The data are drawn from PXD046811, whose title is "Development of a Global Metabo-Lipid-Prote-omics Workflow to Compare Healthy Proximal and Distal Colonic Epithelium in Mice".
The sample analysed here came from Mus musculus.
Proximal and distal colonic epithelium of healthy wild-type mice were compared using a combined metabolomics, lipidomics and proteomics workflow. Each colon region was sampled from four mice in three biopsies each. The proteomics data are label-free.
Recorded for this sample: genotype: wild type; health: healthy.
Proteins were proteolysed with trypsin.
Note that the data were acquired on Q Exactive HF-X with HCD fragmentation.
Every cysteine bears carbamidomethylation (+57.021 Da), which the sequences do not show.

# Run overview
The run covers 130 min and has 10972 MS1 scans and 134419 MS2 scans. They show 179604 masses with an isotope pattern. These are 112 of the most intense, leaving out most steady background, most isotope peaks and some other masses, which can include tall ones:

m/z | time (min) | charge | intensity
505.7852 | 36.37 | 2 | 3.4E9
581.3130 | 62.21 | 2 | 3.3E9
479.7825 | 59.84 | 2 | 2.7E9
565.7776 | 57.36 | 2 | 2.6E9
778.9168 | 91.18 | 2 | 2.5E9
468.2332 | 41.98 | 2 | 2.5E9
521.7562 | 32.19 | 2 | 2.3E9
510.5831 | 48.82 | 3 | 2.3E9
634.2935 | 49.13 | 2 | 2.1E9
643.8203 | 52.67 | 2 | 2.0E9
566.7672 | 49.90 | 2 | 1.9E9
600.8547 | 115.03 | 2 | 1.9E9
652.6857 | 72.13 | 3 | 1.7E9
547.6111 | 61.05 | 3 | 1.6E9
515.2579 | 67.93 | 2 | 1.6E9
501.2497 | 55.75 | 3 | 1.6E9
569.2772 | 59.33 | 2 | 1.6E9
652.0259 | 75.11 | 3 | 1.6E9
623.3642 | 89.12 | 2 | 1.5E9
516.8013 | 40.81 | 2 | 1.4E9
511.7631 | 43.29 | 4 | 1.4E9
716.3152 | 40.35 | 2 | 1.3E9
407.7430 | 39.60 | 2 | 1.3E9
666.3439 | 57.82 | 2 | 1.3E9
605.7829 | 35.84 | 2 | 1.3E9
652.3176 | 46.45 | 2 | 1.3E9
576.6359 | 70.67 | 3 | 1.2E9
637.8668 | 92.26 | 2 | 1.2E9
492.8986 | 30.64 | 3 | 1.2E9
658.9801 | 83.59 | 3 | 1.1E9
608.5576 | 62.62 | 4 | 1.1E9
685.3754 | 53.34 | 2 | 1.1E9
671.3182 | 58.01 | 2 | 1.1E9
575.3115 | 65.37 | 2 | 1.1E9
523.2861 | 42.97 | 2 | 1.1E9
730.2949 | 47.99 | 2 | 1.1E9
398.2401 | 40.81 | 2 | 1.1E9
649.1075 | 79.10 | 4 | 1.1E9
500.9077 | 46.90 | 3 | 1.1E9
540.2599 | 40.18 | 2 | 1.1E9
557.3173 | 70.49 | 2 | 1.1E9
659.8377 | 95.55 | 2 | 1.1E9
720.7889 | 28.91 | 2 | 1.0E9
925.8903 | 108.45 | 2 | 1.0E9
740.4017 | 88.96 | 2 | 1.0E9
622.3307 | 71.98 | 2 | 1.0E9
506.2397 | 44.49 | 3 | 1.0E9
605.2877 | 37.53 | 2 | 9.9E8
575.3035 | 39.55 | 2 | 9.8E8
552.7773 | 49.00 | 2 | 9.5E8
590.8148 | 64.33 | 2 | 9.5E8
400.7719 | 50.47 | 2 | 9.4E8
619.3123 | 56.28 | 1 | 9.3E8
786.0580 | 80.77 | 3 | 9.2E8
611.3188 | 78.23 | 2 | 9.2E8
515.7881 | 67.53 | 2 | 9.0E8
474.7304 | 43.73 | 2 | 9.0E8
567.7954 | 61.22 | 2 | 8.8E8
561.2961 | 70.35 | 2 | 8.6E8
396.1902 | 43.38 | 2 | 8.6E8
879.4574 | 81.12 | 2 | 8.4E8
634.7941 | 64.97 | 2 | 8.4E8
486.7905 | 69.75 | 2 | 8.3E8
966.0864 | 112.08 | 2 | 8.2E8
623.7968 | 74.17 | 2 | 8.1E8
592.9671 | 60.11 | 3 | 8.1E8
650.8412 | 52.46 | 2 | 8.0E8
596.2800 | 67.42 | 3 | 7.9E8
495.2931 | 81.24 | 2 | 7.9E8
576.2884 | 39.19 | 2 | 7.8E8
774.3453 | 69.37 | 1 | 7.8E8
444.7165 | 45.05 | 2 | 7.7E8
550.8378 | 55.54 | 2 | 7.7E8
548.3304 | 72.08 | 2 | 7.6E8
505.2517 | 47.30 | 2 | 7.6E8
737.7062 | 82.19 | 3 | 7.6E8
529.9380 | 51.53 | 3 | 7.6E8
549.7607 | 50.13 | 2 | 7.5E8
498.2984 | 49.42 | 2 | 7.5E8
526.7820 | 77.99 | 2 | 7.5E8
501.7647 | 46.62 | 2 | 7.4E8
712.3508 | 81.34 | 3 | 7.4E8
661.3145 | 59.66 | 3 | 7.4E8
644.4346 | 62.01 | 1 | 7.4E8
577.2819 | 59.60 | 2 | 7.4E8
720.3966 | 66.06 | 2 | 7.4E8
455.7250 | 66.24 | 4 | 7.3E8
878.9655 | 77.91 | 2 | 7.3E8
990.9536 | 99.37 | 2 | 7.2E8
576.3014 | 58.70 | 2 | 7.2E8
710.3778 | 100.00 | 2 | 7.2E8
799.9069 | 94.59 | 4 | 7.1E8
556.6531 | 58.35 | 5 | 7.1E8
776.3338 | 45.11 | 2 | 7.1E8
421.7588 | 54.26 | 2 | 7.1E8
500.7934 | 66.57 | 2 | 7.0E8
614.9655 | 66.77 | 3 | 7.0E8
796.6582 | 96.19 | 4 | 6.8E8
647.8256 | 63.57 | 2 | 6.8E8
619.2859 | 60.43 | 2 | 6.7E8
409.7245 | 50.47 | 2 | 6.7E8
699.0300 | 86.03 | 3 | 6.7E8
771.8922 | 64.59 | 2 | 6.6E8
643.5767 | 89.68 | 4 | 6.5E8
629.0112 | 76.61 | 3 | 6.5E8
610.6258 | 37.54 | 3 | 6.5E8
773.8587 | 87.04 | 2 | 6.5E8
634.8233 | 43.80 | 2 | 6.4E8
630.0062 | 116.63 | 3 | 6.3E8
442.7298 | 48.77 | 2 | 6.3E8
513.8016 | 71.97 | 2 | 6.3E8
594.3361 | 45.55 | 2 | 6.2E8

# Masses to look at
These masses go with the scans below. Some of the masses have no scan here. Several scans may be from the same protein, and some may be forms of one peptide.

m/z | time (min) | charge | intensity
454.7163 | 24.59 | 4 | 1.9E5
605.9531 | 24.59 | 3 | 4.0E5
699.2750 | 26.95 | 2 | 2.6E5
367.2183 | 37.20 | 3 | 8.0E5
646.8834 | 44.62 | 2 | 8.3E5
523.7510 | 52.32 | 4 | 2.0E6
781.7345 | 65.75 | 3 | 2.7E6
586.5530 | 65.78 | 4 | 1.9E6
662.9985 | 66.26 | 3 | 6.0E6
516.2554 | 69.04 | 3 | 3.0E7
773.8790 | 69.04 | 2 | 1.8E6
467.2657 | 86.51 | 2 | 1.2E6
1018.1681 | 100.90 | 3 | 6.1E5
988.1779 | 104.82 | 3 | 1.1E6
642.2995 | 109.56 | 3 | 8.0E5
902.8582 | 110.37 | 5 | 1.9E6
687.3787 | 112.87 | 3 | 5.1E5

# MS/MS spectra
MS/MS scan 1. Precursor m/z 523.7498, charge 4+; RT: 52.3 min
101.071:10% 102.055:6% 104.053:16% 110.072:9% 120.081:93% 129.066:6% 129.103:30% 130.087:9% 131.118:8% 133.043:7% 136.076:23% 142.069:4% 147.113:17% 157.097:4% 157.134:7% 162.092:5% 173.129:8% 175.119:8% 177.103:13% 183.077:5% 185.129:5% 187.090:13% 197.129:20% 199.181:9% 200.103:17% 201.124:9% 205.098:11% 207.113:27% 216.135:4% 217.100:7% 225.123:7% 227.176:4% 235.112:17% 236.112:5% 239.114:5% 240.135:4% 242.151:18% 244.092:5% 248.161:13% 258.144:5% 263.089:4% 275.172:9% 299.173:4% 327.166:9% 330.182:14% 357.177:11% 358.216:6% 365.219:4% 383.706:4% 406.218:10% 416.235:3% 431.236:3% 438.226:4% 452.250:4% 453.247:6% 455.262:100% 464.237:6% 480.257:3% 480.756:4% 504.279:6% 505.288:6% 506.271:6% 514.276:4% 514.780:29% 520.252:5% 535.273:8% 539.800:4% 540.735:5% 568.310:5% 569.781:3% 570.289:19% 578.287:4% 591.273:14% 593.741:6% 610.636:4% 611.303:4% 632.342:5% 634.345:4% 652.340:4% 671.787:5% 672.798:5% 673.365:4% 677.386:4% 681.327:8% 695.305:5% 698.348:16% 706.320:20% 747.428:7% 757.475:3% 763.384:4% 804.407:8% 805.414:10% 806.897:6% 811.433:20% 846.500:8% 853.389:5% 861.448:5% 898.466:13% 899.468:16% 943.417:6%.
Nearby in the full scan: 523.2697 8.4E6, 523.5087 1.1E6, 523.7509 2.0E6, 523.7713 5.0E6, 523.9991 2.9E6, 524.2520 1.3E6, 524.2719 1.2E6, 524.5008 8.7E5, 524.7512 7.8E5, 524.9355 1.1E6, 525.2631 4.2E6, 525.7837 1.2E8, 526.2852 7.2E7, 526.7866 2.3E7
Assignments: [(147.11, "y(1)"), (275.17, "y(2)"), (520.25, "y(4)"), (706.32, "y(6)"), (853.39, "y(7)"), (578.29, "y(15)³⁺"), (610.64, "y(16)³⁺"), (263.09, "b(2)"), (569.78, "b(10)²⁺"), (129.10, "y(1)-H2O"), (130.09, "y(1)-NH3"), (258.14, "y(2)-NH3"), (611.30, "b(11)-H2O²⁺"), (101.07, "imm(Q)"), (102.06, "imm(E)"), (104.05, "imm(M)"), (110.07, "imm(H)"), (120.08, "imm(F)")]
Match: MMPHANKVTQTFGENMQK - very high
Probable co-eluting peptide: AQVIDTTIGK, 2+, precursor 523.30. Ions: b(2) 200.10, b(3) 299.17, y(6) 634.35, y(7) 747.43, y(8) 846.50

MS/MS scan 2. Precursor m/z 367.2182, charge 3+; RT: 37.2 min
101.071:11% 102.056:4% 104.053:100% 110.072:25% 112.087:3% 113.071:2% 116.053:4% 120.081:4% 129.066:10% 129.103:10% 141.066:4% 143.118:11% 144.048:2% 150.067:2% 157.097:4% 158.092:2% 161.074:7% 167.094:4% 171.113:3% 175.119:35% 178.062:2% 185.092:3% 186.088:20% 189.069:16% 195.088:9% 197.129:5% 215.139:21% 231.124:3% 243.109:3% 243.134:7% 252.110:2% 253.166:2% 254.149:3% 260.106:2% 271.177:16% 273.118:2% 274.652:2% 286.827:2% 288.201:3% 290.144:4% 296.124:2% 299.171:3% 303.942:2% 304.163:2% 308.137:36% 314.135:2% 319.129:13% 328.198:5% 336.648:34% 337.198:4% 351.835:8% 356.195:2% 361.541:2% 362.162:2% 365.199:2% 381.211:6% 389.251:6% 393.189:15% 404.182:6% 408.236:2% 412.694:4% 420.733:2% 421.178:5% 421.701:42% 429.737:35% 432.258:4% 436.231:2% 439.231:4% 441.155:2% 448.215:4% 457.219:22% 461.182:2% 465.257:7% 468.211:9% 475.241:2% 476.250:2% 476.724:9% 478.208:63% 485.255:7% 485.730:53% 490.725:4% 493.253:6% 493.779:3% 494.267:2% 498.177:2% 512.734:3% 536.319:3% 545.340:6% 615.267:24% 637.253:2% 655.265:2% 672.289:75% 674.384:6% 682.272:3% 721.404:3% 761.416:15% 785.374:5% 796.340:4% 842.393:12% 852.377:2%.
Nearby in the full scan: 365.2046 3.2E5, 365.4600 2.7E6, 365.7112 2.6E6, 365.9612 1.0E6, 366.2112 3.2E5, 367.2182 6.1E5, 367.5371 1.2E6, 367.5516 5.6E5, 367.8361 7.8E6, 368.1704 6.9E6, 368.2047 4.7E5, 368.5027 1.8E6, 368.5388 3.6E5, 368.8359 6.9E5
Assignments: [(175.12, "y(1)"), (288.20, "y(2)"), (389.25, "y(3)"), (536.32, "y(4)"), (721.40, "y(6)"), (429.74, "y(7)²⁺"), (493.78, "y(8)²⁺"), (356.20, "b(6)²⁺"), (158.09, "y(1)-NH3"), (271.18, "y(2)-NH3"), (420.73, "y(7)-H2O²⁺"), (361.54, "prec-NH3³⁺"), (101.07, "imm(Q)"), (110.07, "imm(H)"), (112.09, "imm(R-NH3)"), (120.08, "imm(F)")]
Match: LKHGQFTLR - high
Probable co-eluting peptide: MGAGLGHGMDR, 3+, precursor 367.83. Ions: b(2) 189.07, b(3) 260.11, y(2) 290.14, y(4) 478.21, y(5) 615.27, y(6) 672.29, y(7) 785.37, y(8) 842.39

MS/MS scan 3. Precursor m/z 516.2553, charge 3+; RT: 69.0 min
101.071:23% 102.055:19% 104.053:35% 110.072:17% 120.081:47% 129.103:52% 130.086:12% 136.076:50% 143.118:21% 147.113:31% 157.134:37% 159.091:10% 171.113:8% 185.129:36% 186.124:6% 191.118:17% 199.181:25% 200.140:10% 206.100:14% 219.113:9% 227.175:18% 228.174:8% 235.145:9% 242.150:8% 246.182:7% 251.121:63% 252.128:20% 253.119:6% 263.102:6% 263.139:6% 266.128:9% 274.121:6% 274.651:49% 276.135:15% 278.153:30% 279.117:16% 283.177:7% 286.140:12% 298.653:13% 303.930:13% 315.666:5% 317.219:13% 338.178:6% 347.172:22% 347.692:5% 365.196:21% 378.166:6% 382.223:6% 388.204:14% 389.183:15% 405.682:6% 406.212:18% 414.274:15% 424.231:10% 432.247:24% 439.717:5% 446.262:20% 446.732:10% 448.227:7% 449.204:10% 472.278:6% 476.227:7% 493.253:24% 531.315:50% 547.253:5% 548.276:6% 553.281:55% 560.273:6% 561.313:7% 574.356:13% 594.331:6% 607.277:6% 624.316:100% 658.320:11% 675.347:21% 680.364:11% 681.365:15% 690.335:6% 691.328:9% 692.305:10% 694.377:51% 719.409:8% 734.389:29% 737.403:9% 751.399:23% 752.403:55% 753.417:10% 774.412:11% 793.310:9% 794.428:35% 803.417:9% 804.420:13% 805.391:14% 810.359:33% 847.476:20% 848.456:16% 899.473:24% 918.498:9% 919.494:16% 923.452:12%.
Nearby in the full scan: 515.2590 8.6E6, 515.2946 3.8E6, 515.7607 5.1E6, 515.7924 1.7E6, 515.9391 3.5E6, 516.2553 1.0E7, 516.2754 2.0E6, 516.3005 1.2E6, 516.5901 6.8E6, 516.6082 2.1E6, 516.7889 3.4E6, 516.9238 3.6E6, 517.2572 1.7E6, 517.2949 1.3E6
Assignments: [(147.11, "y(1)"), (278.15, "y(2)"), (406.21, "y(3)"), (553.28, "y(4)"), (624.32, "y(5)"), (737.40, "y(6)"), (794.43, "y(7)"), (365.20, "b(3)"), (493.25, "b(4)"), (810.36, "b(7)"), (405.68, "b(7)²⁺"), (129.10, "y(1)-H2O"), (130.09, "y(1)-NH3"), (388.20, "y(3)-H2O"), (389.18, "y(3)-NH3"), (476.23, "b(4)-NH3"), (200.14, "a(2)"), (242.15, "internal-GLA"), (347.17, "internal-AFQ"), (101.07, "imm(Q)"), (102.06, "imm(E)"), (104.05, "imm(M)"), (110.07, "imm(H)"), (120.08, "imm(F)")]
Match: LNHQMEGLAFQMK - very high

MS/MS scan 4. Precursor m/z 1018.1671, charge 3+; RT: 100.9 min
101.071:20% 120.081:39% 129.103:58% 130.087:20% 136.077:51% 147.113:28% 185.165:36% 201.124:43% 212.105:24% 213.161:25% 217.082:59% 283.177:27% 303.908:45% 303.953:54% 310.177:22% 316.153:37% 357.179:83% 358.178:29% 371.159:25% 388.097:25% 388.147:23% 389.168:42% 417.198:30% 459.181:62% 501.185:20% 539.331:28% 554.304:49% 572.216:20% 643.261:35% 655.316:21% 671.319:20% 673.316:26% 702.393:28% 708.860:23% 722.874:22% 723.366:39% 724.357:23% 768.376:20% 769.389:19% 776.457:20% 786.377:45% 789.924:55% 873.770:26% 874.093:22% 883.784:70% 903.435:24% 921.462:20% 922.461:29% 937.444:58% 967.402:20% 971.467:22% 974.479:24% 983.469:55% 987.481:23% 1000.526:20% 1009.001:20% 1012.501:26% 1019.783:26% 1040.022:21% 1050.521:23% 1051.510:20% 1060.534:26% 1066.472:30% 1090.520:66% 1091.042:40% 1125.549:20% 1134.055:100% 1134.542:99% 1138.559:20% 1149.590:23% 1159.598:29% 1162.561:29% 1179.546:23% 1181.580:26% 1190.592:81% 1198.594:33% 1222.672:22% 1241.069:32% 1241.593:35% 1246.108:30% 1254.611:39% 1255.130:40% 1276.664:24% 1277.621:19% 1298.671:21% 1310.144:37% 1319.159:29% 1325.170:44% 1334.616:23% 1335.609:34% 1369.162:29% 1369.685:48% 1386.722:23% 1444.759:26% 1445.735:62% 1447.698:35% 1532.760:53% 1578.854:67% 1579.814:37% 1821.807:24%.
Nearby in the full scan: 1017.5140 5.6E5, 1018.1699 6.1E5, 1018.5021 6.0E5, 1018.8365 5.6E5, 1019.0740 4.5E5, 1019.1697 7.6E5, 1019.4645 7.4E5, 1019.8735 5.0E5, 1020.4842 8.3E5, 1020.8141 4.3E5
Assignments: [(147.11, "y(1)"), (554.30, "y(5)"), (903.44, "y(8)"), (1162.56, "y(11)"), (1334.62, "y(13)"), (1447.70, "y(14)"), (983.47, "y(18)²⁺"), (1040.02, "y(19)²⁺"), (1090.52, "y(20)²⁺"), (1134.06, "y(21)²⁺"), (1190.59, "y(22)²⁺"), (1254.61, "y(23)²⁺"), (1369.16, "y(25)²⁺"), (217.08, "b(2)"), (316.15, "b(3)"), (417.20, "b(4)"), (673.32, "b(6)"), (974.48, "b(9)"), (129.10, "y(1)-H2O"), (130.09, "y(1)-NH3"), (1125.55, "y(21)-NH3²⁺"), (1181.58, "y(22)-H2O²⁺"), (1246.11, "y(23)-NH3²⁺"), (1310.14, "y(24)-NH3²⁺"), (655.32, "b(6)-H2O"), (1241.59, "b(23)-NH3²⁺"), (1319.16, "b(25)-H2O²⁺"), (1012.50, "prec-NH3³⁺"), (357.18, "internal-LGDA"), (101.07, "imm(Q)"), (120.08, "imm(F)"), (136.08, "imm(Y)"), (1335.61, "y(13) isotope")]
Match: TDVTQQLSTLFQDKLGDASTYADGVHNK - very high

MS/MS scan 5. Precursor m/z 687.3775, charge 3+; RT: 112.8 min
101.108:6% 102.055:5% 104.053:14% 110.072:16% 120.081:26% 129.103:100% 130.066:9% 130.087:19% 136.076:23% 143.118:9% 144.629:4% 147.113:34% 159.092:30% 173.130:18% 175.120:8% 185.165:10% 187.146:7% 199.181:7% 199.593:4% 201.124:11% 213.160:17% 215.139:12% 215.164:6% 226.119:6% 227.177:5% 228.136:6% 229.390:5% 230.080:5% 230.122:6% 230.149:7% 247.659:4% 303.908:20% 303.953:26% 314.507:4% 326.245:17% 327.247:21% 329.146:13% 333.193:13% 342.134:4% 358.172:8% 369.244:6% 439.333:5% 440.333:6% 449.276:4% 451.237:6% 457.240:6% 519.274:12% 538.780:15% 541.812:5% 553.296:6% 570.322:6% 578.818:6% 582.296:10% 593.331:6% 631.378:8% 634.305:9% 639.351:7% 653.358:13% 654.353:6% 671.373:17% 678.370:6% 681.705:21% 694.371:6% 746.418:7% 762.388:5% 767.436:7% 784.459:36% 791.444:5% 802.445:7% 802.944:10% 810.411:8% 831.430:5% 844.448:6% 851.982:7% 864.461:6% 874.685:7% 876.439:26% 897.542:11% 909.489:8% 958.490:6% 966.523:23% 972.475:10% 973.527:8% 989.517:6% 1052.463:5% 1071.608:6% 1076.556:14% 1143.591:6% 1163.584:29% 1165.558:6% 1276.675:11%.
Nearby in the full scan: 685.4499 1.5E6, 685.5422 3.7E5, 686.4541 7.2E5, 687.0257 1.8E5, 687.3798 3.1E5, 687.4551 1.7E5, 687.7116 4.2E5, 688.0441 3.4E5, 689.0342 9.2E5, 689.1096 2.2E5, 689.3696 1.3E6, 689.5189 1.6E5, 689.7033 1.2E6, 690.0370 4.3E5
Assignments: [(147.11, "y(1)"), (333.19, "y(2)"), (519.27, "y(3)"), (634.31, "y(4)"), (762.39, "y(5)"), (876.44, "y(6)"), (989.52, "y(7)"), (1076.56, "y(8)"), (538.78, "y(8)²⁺"), (1163.58, "y(9)"), (582.30, "y(9)²⁺"), (1276.68, "y(10)"), (802.45, "y(13)²⁺"), (851.98, "y(14)²⁺"), (909.49, "y(15)²⁺"), (966.52, "y(16)²⁺"), (358.17, "b(3)"), (457.24, "b(4)"), (570.32, "b(5)"), (671.37, "b(6)"), (784.46, "b(7)"), (897.54, "b(8)"), (449.28, "b(8)²⁺"), (1071.61, "b(10)"), (864.46, "b(15)²⁺"), (129.10, "y(1)-H2O"), (130.09, "y(1)-NH3"), (226.12, "b(2)-NH3"), (553.30, "b(5)-NH3"), (653.36, "b(6)-H2O"), (654.35, "b(6)-NH3"), (767.44, "b(7)-NH3"), (101.11, "a(1)"), (681.71, "prec-NH3³⁺"), (173.13, "internal-LS-CO"), (185.17, "internal-VL-CO"), (187.15, "internal-LT-CO"), (199.18, "internal-LL-CO"), (201.12, "internal-LS"), (213.16, "internal-VL"), (215.14, "internal-LT"), (227.18, "internal-LL"), (228.14, "internal-IN"), (230.08, "internal-ND"), (329.15, "internal-NDV"), (159.09, "imm(W)"), (802.94, "y(13)²⁺ isotope")]
Match: KNDVLTLLSSINKDWWK - very high

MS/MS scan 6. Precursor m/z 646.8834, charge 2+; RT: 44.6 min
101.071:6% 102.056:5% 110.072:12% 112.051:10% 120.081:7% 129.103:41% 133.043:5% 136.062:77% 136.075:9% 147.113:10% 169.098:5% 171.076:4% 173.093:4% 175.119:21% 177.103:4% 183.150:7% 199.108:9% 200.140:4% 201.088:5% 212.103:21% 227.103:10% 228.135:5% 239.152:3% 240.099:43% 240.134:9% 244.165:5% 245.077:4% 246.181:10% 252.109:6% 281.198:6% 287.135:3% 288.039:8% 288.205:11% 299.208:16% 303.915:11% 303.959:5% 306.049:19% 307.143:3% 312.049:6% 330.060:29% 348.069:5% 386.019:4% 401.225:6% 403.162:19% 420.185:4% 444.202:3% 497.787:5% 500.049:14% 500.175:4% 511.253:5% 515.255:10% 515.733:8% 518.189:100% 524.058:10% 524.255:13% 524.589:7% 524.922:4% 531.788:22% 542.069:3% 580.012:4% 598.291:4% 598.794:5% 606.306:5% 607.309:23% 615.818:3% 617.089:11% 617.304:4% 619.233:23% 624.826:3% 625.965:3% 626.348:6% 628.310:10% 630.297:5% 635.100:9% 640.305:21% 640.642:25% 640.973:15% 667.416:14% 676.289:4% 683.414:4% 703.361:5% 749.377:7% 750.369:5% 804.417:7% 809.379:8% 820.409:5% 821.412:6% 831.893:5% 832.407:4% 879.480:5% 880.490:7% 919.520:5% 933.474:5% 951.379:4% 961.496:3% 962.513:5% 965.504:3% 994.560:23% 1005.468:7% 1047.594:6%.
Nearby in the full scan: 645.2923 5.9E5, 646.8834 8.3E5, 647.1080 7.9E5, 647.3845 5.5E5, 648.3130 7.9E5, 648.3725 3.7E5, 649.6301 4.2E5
Assignments: [(246.18, "y(2)"), (667.42, "y(6)"), (994.56, "y(9)"), (497.79, "y(9)²⁺"), (200.14, "b(2)"), (299.21, "b(3)"), (626.35, "b(6)"), (919.52, "b(9)"), (1047.59, "b(10)"), (879.48, "y(8)-H2O"), (880.49, "y(8)-NH3"), (281.20, "b(3)-H2O"), (101.07, "imm(Q)"), (102.06, "imm(E)")]
Match: KAVPTEPPVQKV - high

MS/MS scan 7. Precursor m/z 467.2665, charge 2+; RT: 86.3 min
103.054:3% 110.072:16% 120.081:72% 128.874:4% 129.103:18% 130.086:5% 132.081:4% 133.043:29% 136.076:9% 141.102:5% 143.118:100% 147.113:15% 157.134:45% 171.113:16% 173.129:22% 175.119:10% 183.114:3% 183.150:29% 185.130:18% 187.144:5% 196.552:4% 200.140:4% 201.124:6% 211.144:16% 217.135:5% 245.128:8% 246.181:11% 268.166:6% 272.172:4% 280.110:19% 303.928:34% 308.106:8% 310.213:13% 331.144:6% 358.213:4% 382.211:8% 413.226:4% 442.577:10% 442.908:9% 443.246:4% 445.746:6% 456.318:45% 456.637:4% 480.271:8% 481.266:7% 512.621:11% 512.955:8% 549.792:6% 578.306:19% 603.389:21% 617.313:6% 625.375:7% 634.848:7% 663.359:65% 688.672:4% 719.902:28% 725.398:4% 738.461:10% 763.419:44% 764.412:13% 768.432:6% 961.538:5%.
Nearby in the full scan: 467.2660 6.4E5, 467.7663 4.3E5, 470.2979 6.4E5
Assignments: [(147.11, "y(1)"), (246.18, "y(2)"), (456.32, "y(4)"), (603.39, "y(5)"), (763.42, "y(6)"), (382.21, "y(6)²⁺"), (171.11, "b(2)"), (331.14, "b(3)"), (129.10, "y(1)-H2O"), (130.09, "y(1)-NH3"), (143.12, "a(2)"), (310.21, "internal-PLV"), (358.21, "internal-FPL"), (120.08, "imm(F)"), (133.04, "imm(C(cam))")]
Match: GLCFPLVK - very high

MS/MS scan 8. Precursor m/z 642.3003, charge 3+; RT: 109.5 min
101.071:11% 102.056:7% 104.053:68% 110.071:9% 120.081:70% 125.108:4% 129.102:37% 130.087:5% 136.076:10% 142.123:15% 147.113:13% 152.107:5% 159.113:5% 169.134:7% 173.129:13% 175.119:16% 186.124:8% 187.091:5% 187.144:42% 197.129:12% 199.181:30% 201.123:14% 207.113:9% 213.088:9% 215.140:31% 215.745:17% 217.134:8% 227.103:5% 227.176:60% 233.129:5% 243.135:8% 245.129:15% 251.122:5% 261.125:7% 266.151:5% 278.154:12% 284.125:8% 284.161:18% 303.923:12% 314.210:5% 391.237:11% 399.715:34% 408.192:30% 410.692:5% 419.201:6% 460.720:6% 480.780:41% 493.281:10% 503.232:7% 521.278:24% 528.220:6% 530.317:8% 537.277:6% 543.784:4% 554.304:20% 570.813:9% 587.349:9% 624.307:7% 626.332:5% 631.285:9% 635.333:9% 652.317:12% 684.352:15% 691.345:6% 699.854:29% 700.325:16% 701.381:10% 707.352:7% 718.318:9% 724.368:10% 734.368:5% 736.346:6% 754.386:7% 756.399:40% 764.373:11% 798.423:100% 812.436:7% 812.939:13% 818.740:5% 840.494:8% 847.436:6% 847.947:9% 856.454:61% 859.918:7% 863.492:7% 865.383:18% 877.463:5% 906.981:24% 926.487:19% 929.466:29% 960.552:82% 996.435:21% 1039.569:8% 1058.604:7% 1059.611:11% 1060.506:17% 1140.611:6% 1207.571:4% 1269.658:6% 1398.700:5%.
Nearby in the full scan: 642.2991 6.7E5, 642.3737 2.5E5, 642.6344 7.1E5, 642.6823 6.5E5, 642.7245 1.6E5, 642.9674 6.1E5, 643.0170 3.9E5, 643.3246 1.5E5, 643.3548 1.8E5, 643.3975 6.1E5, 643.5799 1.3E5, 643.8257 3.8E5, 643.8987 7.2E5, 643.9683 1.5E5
Assignments: [(147.11, "y(1)"), (278.15, "y(2)"), (391.24, "y(3)"), (554.30, "y(4)"), (701.38, "y(5)"), (798.42, "y(6)"), (399.72, "y(6)²⁺"), (929.47, "y(7)"), (1060.51, "y(8)"), (1207.57, "y(9)"), (186.12, "b(2)"), (503.23, "b(5)"), (631.29, "b(6)"), (718.32, "b(7)"), (865.38, "b(8)"), (996.44, "b(9)"), (129.10, "y(1)-H2O"), (130.09, "y(1)-NH3"), (261.13, "y(2)-NH3"), (537.28, "y(4)-NH3"), (684.35, "y(5)-NH3"), (284.13, "b(3)-NH3"), (408.19, "internal-PFY"), (521.28, "internal-PFYL"), (652.32, "internal-PFYLM"), (101.07, "imm(Q)"), (104.05, "imm(M)"), (120.08, "imm(F)"), (136.08, "imm(Y)")]
Match: GKDAMQSFMMPFYLMK - very high
Probable co-eluting peptide: LTSLLEETLNKFNFTR, 3+, precursor 642.68. Ions: y(1) 175.12, b(2) 215.14, y(7) 926.49, y(8) 1039.57, y(9) 1140.61, y(10) 1269.66, y(11) 1398.70

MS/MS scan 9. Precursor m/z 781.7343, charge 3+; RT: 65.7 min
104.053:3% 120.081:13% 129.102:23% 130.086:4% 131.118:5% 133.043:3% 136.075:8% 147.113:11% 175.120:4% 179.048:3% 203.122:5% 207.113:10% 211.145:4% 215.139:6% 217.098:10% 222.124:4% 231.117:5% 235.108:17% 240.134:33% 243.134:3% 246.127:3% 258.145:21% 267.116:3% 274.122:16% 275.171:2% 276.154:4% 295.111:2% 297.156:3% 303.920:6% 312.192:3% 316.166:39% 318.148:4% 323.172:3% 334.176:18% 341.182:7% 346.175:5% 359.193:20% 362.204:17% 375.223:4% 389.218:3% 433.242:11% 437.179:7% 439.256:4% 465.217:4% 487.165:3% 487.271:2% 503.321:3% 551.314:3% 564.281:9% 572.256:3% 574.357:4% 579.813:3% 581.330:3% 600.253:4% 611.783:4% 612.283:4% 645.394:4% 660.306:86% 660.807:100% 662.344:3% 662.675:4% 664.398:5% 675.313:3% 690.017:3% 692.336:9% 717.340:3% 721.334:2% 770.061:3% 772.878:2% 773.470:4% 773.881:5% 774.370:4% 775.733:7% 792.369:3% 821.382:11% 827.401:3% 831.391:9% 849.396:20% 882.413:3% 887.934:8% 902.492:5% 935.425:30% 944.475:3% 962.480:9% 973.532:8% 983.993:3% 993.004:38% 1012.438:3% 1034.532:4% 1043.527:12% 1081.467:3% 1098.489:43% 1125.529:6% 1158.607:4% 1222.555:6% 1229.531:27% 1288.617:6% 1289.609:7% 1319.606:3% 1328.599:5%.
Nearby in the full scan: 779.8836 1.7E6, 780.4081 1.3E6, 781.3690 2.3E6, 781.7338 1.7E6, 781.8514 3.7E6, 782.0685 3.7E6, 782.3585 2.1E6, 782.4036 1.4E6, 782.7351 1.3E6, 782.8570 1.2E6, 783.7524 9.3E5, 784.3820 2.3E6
Assignments: [(147.11, "y(1)"), (276.15, "y(2)"), (375.22, "y(3)"), (503.32, "y(4)"), (574.36, "y(5)"), (645.39, "y(6)"), (902.49, "y(8)"), (973.53, "y(9)"), (487.27, "y(9)²⁺"), (1158.61, "y(11)"), (579.81, "y(11)²⁺"), (717.34, "y(13)²⁺"), (773.88, "y(14)²⁺"), (831.39, "y(15)²⁺"), (887.93, "y(16)²⁺"), (944.48, "y(17)²⁺"), (993.00, "y(18)²⁺"), (1043.53, "y(19)²⁺"), (258.15, "b(2)"), (359.19, "b(3)"), (1034.53, "b(19)²⁺"), (129.10, "y(1)-H2O"), (130.09, "y(1)-NH3"), (983.99, "y(18)-H2O²⁺"), (240.13, "b(2)-H2O"), (341.18, "b(3)-H2O"), (551.31, "b(5)-H2O"), (664.40, "b(6)-H2O"), (775.73, "prec-H2O³⁺"), (312.19, "internal-TPL"), (439.26, "internal-PLID"), (133.04, "imm(C(cam))")]
Match: EKTPLIDLCDGQAEQAAKVEK - very high
Probable co-eluting peptide: FSVMYNEQMASQK, 2+, precursor 781.85. Ions: b(2) 235.11, y(2) 275.17, b(3) 334.18, y(3) 362.20, y(4) 433.24, b(4) 465.22, y(5) 564.28, y(6) 692.34, y(7) 821.38, y(8) 935.43, y(9) 1098.49, y(10) 1229.53, y(11) 1328.60

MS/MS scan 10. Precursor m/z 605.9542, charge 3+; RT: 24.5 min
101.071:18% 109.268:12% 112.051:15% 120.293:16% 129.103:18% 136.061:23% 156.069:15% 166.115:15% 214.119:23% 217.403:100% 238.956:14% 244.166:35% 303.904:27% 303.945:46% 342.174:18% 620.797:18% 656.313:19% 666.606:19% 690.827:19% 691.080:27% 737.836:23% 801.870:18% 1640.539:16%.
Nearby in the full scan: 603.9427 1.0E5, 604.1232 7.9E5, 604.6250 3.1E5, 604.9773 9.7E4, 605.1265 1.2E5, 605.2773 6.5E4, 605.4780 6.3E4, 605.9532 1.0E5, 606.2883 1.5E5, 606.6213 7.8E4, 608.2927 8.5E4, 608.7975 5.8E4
Assignments: [(244.17, "y(2)"), (620.80, "y(10)²⁺"), (656.31, "y(11)²⁺"), (737.84, "y(12)²⁺"), (801.87, "y(13)²⁺"), (214.12, "b(2)"), (342.17, "b(3)"), (129.10, "y(1)-H2O"), (101.07, "imm(Q)")]
Match: VNQYANECAQEKHPK - high

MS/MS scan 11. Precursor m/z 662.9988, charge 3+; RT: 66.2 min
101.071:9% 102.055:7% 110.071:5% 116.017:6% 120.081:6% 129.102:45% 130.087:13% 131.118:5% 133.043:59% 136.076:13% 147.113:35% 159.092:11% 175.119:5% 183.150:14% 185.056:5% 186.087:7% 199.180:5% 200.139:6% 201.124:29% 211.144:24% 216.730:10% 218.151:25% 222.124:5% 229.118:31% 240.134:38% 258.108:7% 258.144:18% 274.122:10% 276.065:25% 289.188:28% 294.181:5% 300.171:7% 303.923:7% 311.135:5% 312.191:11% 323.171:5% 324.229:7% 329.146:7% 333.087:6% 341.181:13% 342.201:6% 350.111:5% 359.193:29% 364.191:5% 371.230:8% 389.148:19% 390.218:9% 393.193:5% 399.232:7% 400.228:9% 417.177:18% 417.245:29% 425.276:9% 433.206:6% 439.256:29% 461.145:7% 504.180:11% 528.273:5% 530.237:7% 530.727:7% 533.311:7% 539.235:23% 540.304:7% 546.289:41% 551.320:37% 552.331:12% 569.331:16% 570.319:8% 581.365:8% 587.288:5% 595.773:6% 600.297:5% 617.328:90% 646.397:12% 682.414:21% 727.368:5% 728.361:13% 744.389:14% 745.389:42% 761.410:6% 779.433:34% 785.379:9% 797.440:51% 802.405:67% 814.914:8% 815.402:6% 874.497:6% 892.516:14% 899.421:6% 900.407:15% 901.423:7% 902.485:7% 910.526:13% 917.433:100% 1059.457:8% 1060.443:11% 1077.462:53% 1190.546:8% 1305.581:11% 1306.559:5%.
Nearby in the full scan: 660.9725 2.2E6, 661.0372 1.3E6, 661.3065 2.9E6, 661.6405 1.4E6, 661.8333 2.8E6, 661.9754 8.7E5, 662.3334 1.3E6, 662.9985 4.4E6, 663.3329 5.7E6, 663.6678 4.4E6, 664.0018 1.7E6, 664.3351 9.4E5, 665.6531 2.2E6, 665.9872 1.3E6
Compared with scan 9, this peptide measures about 356.21 Da lighter. The peaks in common include that scan's b(2), b(3) and y(1). Shifted by that mass: that scan's y(5) to 218.15 (y(2) here), y(6) to 289.19 (y(3) here), y(8) to 546.29 (y(5) here), y(9) to 617.33 (y(6) here), y(11) to 802.41 (y(8) here).
Assignments: [(147.11, "y(1)"), (218.15, "y(2)"), (289.19, "y(3)"), (417.25, "y(4)"), (546.29, "y(5)"), (617.33, "y(6)"), (745.39, "y(7)"), (802.41, "y(8)"), (917.43, "y(9)"), (1077.46, "y(10)"), (539.24, "y(10)²⁺"), (1190.55, "y(11)"), (595.77, "y(11)²⁺"), (1305.58, "y(12)"), (258.14, "b(2)"), (359.19, "b(3)"), (569.33, "b(5)"), (682.41, "b(6)"), (797.44, "b(7)"), (910.53, "b(8)"), (129.10, "y(1)-H2O"), (130.09, "y(1)-NH3"), (200.14, "y(2)-H2O"), (201.12, "y(2)-NH3"), (528.27, "y(5)-H2O"), (600.30, "y(6)-NH3"), (727.37, "y(7)-H2O"), (728.36, "y(7)-NH3"), (364.19, "y(7)-H2O²⁺"), (785.38, "y(8)-NH3"), (393.19, "y(8)-NH3²⁺"), (899.42, "y(9)-H2O"), (900.41, "y(9)-NH3"), (1059.46, "y(10)-H2O"), (1060.44, "y(10)-NH3"), (530.24, "y(10)-H2O²⁺"), (530.73, "y(10)-NH3²⁺"), (240.13, "b(2)-H2O"), (341.18, "b(3)-H2O"), (551.32, "b(5)-H2O"), (779.43, "b(7)-H2O"), (390.22, "b(7)-H2O²⁺"), (892.52, "b(8)-H2O"), (102.06, "a(1)"), (183.15, "internal-PL-CO"), (186.09, "internal-GQ"), (211.14, "internal-PL"), (229.12, "internal-ID"), (258.11, "internal-EQ"), (274.12, "internal-LC"), (276.07, "internal-CD"), (294.18, "internal-TPL-H2O"), (311.14, "internal-QAE-H2O"), (312.19, "internal-TPL"), (324.23, "internal-PLI"), (329.15, "internal-QAE"), (333.09, "internal-CDG"), (342.20, "internal-LID"), (389.15, "internal-DLC"), (425.28, "internal-TPLI"), (439.26, "internal-PLID"), (461.15, "internal-CDGQ"), (504.18, "internal-DLCD"), (101.07, "imm(Q)"), (133.04, "imm(C(cam))")]
Match: EKTPLIDLCDGQAEQAAK - very high

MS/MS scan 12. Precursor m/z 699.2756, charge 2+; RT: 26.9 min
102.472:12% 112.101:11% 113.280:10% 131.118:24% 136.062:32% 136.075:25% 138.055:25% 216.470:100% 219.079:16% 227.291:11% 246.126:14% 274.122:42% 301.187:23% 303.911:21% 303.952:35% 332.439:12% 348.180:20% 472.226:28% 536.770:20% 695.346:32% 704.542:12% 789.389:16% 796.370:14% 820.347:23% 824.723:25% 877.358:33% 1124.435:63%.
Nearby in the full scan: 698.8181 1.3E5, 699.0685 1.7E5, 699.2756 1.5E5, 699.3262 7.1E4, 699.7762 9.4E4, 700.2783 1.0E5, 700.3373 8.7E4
Assignments: [(820.35, "y(8)"), (877.36, "y(9)"), (1124.44, "y(11)"), (274.12, "b(2)"), (246.13, "a(2)")]
Match: LCSCGAADSDEGR - high

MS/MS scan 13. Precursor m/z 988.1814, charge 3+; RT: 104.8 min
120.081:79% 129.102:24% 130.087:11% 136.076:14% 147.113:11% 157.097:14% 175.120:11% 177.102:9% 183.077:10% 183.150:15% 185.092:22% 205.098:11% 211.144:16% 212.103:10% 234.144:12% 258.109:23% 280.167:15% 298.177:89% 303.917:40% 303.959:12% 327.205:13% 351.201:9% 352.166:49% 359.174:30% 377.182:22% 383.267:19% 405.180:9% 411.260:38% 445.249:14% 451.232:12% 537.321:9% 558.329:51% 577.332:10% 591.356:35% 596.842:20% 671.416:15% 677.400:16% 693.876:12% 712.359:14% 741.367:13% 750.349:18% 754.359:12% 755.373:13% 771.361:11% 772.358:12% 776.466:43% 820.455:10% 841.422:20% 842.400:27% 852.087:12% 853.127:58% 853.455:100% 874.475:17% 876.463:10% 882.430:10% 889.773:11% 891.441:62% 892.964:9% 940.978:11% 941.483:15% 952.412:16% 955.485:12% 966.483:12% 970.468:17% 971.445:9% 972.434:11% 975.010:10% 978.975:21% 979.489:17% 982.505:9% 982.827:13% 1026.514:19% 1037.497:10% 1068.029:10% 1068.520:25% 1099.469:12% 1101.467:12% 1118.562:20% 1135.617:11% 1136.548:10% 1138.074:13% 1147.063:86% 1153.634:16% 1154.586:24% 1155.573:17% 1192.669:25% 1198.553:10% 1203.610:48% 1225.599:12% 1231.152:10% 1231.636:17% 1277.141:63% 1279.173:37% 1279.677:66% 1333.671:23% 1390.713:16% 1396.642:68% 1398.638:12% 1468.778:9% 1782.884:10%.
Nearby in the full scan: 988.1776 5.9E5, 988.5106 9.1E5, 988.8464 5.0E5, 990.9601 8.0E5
Assignments: [(147.11, "y(1)"), (234.14, "y(2)"), (591.36, "y(5)"), (820.46, "y(7)"), (1192.67, "y(10)"), (596.84, "y(10)²⁺"), (1468.78, "y(12)"), (185.09, "b(2)"), (298.18, "b(3)"), (411.26, "b(4)"), (558.33, "b(5)"), (671.42, "b(6)"), (129.10, "y(1)-H2O"), (130.09, "y(1)-NH3"), (351.20, "y(6)-H2O²⁺"), (1138.07, "y(20)-NH3²⁺"), (280.17, "b(3)-H2O"), (157.10, "a(2)"), (383.27, "a(4)"), (982.51, "prec-NH3³⁺"), (445.25, "internal-PFIS"), (120.08, "imm(F)")]
Match: SPIIFIGTGEHIDNFEPFKTQPFISK - high
Probable co-eluting peptide: GFFVQPTVFSNVTDEMR, 2+, precursor 987.48. Ions: y(1) 175.12, b(2) 205.10, b(3) 352.17, b(4) 451.23, y(6) 750.35, b(8) 876.46

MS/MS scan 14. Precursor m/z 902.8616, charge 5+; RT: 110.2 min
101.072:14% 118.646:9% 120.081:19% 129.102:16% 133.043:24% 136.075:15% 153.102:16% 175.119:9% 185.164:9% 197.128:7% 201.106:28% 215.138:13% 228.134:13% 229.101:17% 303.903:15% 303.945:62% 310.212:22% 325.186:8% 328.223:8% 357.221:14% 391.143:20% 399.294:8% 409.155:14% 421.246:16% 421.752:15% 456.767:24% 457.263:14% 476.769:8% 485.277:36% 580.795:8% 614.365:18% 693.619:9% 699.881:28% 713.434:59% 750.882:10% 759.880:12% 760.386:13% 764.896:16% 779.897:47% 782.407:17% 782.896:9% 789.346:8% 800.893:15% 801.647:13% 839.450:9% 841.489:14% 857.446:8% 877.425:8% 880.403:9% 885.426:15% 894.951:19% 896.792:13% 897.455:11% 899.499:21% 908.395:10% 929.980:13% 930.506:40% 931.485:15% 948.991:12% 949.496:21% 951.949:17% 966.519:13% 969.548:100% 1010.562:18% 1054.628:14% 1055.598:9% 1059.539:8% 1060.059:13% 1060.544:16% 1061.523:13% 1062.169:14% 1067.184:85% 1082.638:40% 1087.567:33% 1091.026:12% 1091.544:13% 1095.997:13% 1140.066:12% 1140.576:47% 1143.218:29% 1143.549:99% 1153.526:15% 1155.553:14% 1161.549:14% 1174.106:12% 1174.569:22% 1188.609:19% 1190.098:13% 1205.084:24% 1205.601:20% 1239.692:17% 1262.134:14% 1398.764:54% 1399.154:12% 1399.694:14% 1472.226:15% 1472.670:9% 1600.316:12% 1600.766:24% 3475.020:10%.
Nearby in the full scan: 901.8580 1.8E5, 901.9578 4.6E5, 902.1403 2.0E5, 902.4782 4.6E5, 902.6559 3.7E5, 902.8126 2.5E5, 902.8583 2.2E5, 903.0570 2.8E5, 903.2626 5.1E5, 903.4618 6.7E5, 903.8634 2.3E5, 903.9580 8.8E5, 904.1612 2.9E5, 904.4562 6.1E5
Assignments: -
Match: unidentified
A peptide near this m/z would explain some peaks: RVISTGVQAGIPMPCFTTALSFYDGYRHEMLPANLIQAQR, 5+, precursor 902.66. Ions: y(1) 175.12, b(6) 614.37, b(7) 713.43, b(8) 841.49, b(10) 969.55, b(11) 1082.64

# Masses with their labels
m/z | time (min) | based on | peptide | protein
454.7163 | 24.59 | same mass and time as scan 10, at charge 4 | VNQYANECAQEKHPK | Spta1
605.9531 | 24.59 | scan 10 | VNQYANECAQEKHPK | Spta1
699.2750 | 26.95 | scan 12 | LCSCGAADSDEGR | Slc2a13
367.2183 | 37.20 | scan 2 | LKHGQFTLR | Srp54
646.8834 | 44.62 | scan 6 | KAVPTEPPVQKV | Slc35b2
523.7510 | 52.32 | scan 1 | MMPHANKVTQTFGENMQK | Apoa4
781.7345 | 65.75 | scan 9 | EKTPLIDLCDGQAEQAAKVEK | FAM120A
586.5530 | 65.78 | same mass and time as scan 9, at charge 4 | EKTPLIDLCDGQAEQAAKVEK | FAM120A
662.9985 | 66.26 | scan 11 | EKTPLIDLCDGQAEQAAK | FAM120A
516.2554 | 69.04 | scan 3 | LNHQMEGLAFQMK | Apoa4
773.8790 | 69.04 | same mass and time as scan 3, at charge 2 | LNHQMEGLAFQMK | Apoa4
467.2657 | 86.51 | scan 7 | GLCFPLVK | Slc35b2
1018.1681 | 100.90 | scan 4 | TDVTQQLSTLFQDKLGDASTYADGVHNK | Apoa4
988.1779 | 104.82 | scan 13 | SPIIFIGTGEHIDNFEPFKTQPFISK | a variant or close relative of Srp54
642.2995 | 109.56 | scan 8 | GKDAMQSFMMPFYLMK | Wbp2
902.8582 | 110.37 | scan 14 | not assigned | -
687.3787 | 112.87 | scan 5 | KNDVLTLLSSINKDWWK | Spta1

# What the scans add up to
- Scans 1, 3 and 4: 3 peptides of Apolipoprotein A-IV (Apoa4, P06728). These scans cover residues 52-79, 113-130 and 234-246 of its 395 residues.
- Scans 2 and 13: 2 peptides of Signal recognition particle subunit SRP54 (Srp54, P14576) or of its close relatives.
- Scans 5 and 10: 2 peptides of Spectrin alpha chain, erythrocytic 1 (Spta1, P08032). These scans cover residues 215-229 and 998-1014 of its 2415 residues.
- Scans 6 and 7: 2 peptides of Adenosine 3'-phospho 5'-phosphosulfate transporter 1 (Slc35b2, Q91ZN5). These scans cover residues 71-78 and 420-431 of its 431 residues.
- Scans 9 and 11: 2 peptides of Constitutive coactivator of PPAR-gamma-like protein 1 (FAM120A, Q6A0A9). These scans cover residues 815-835 of its 1112 residues.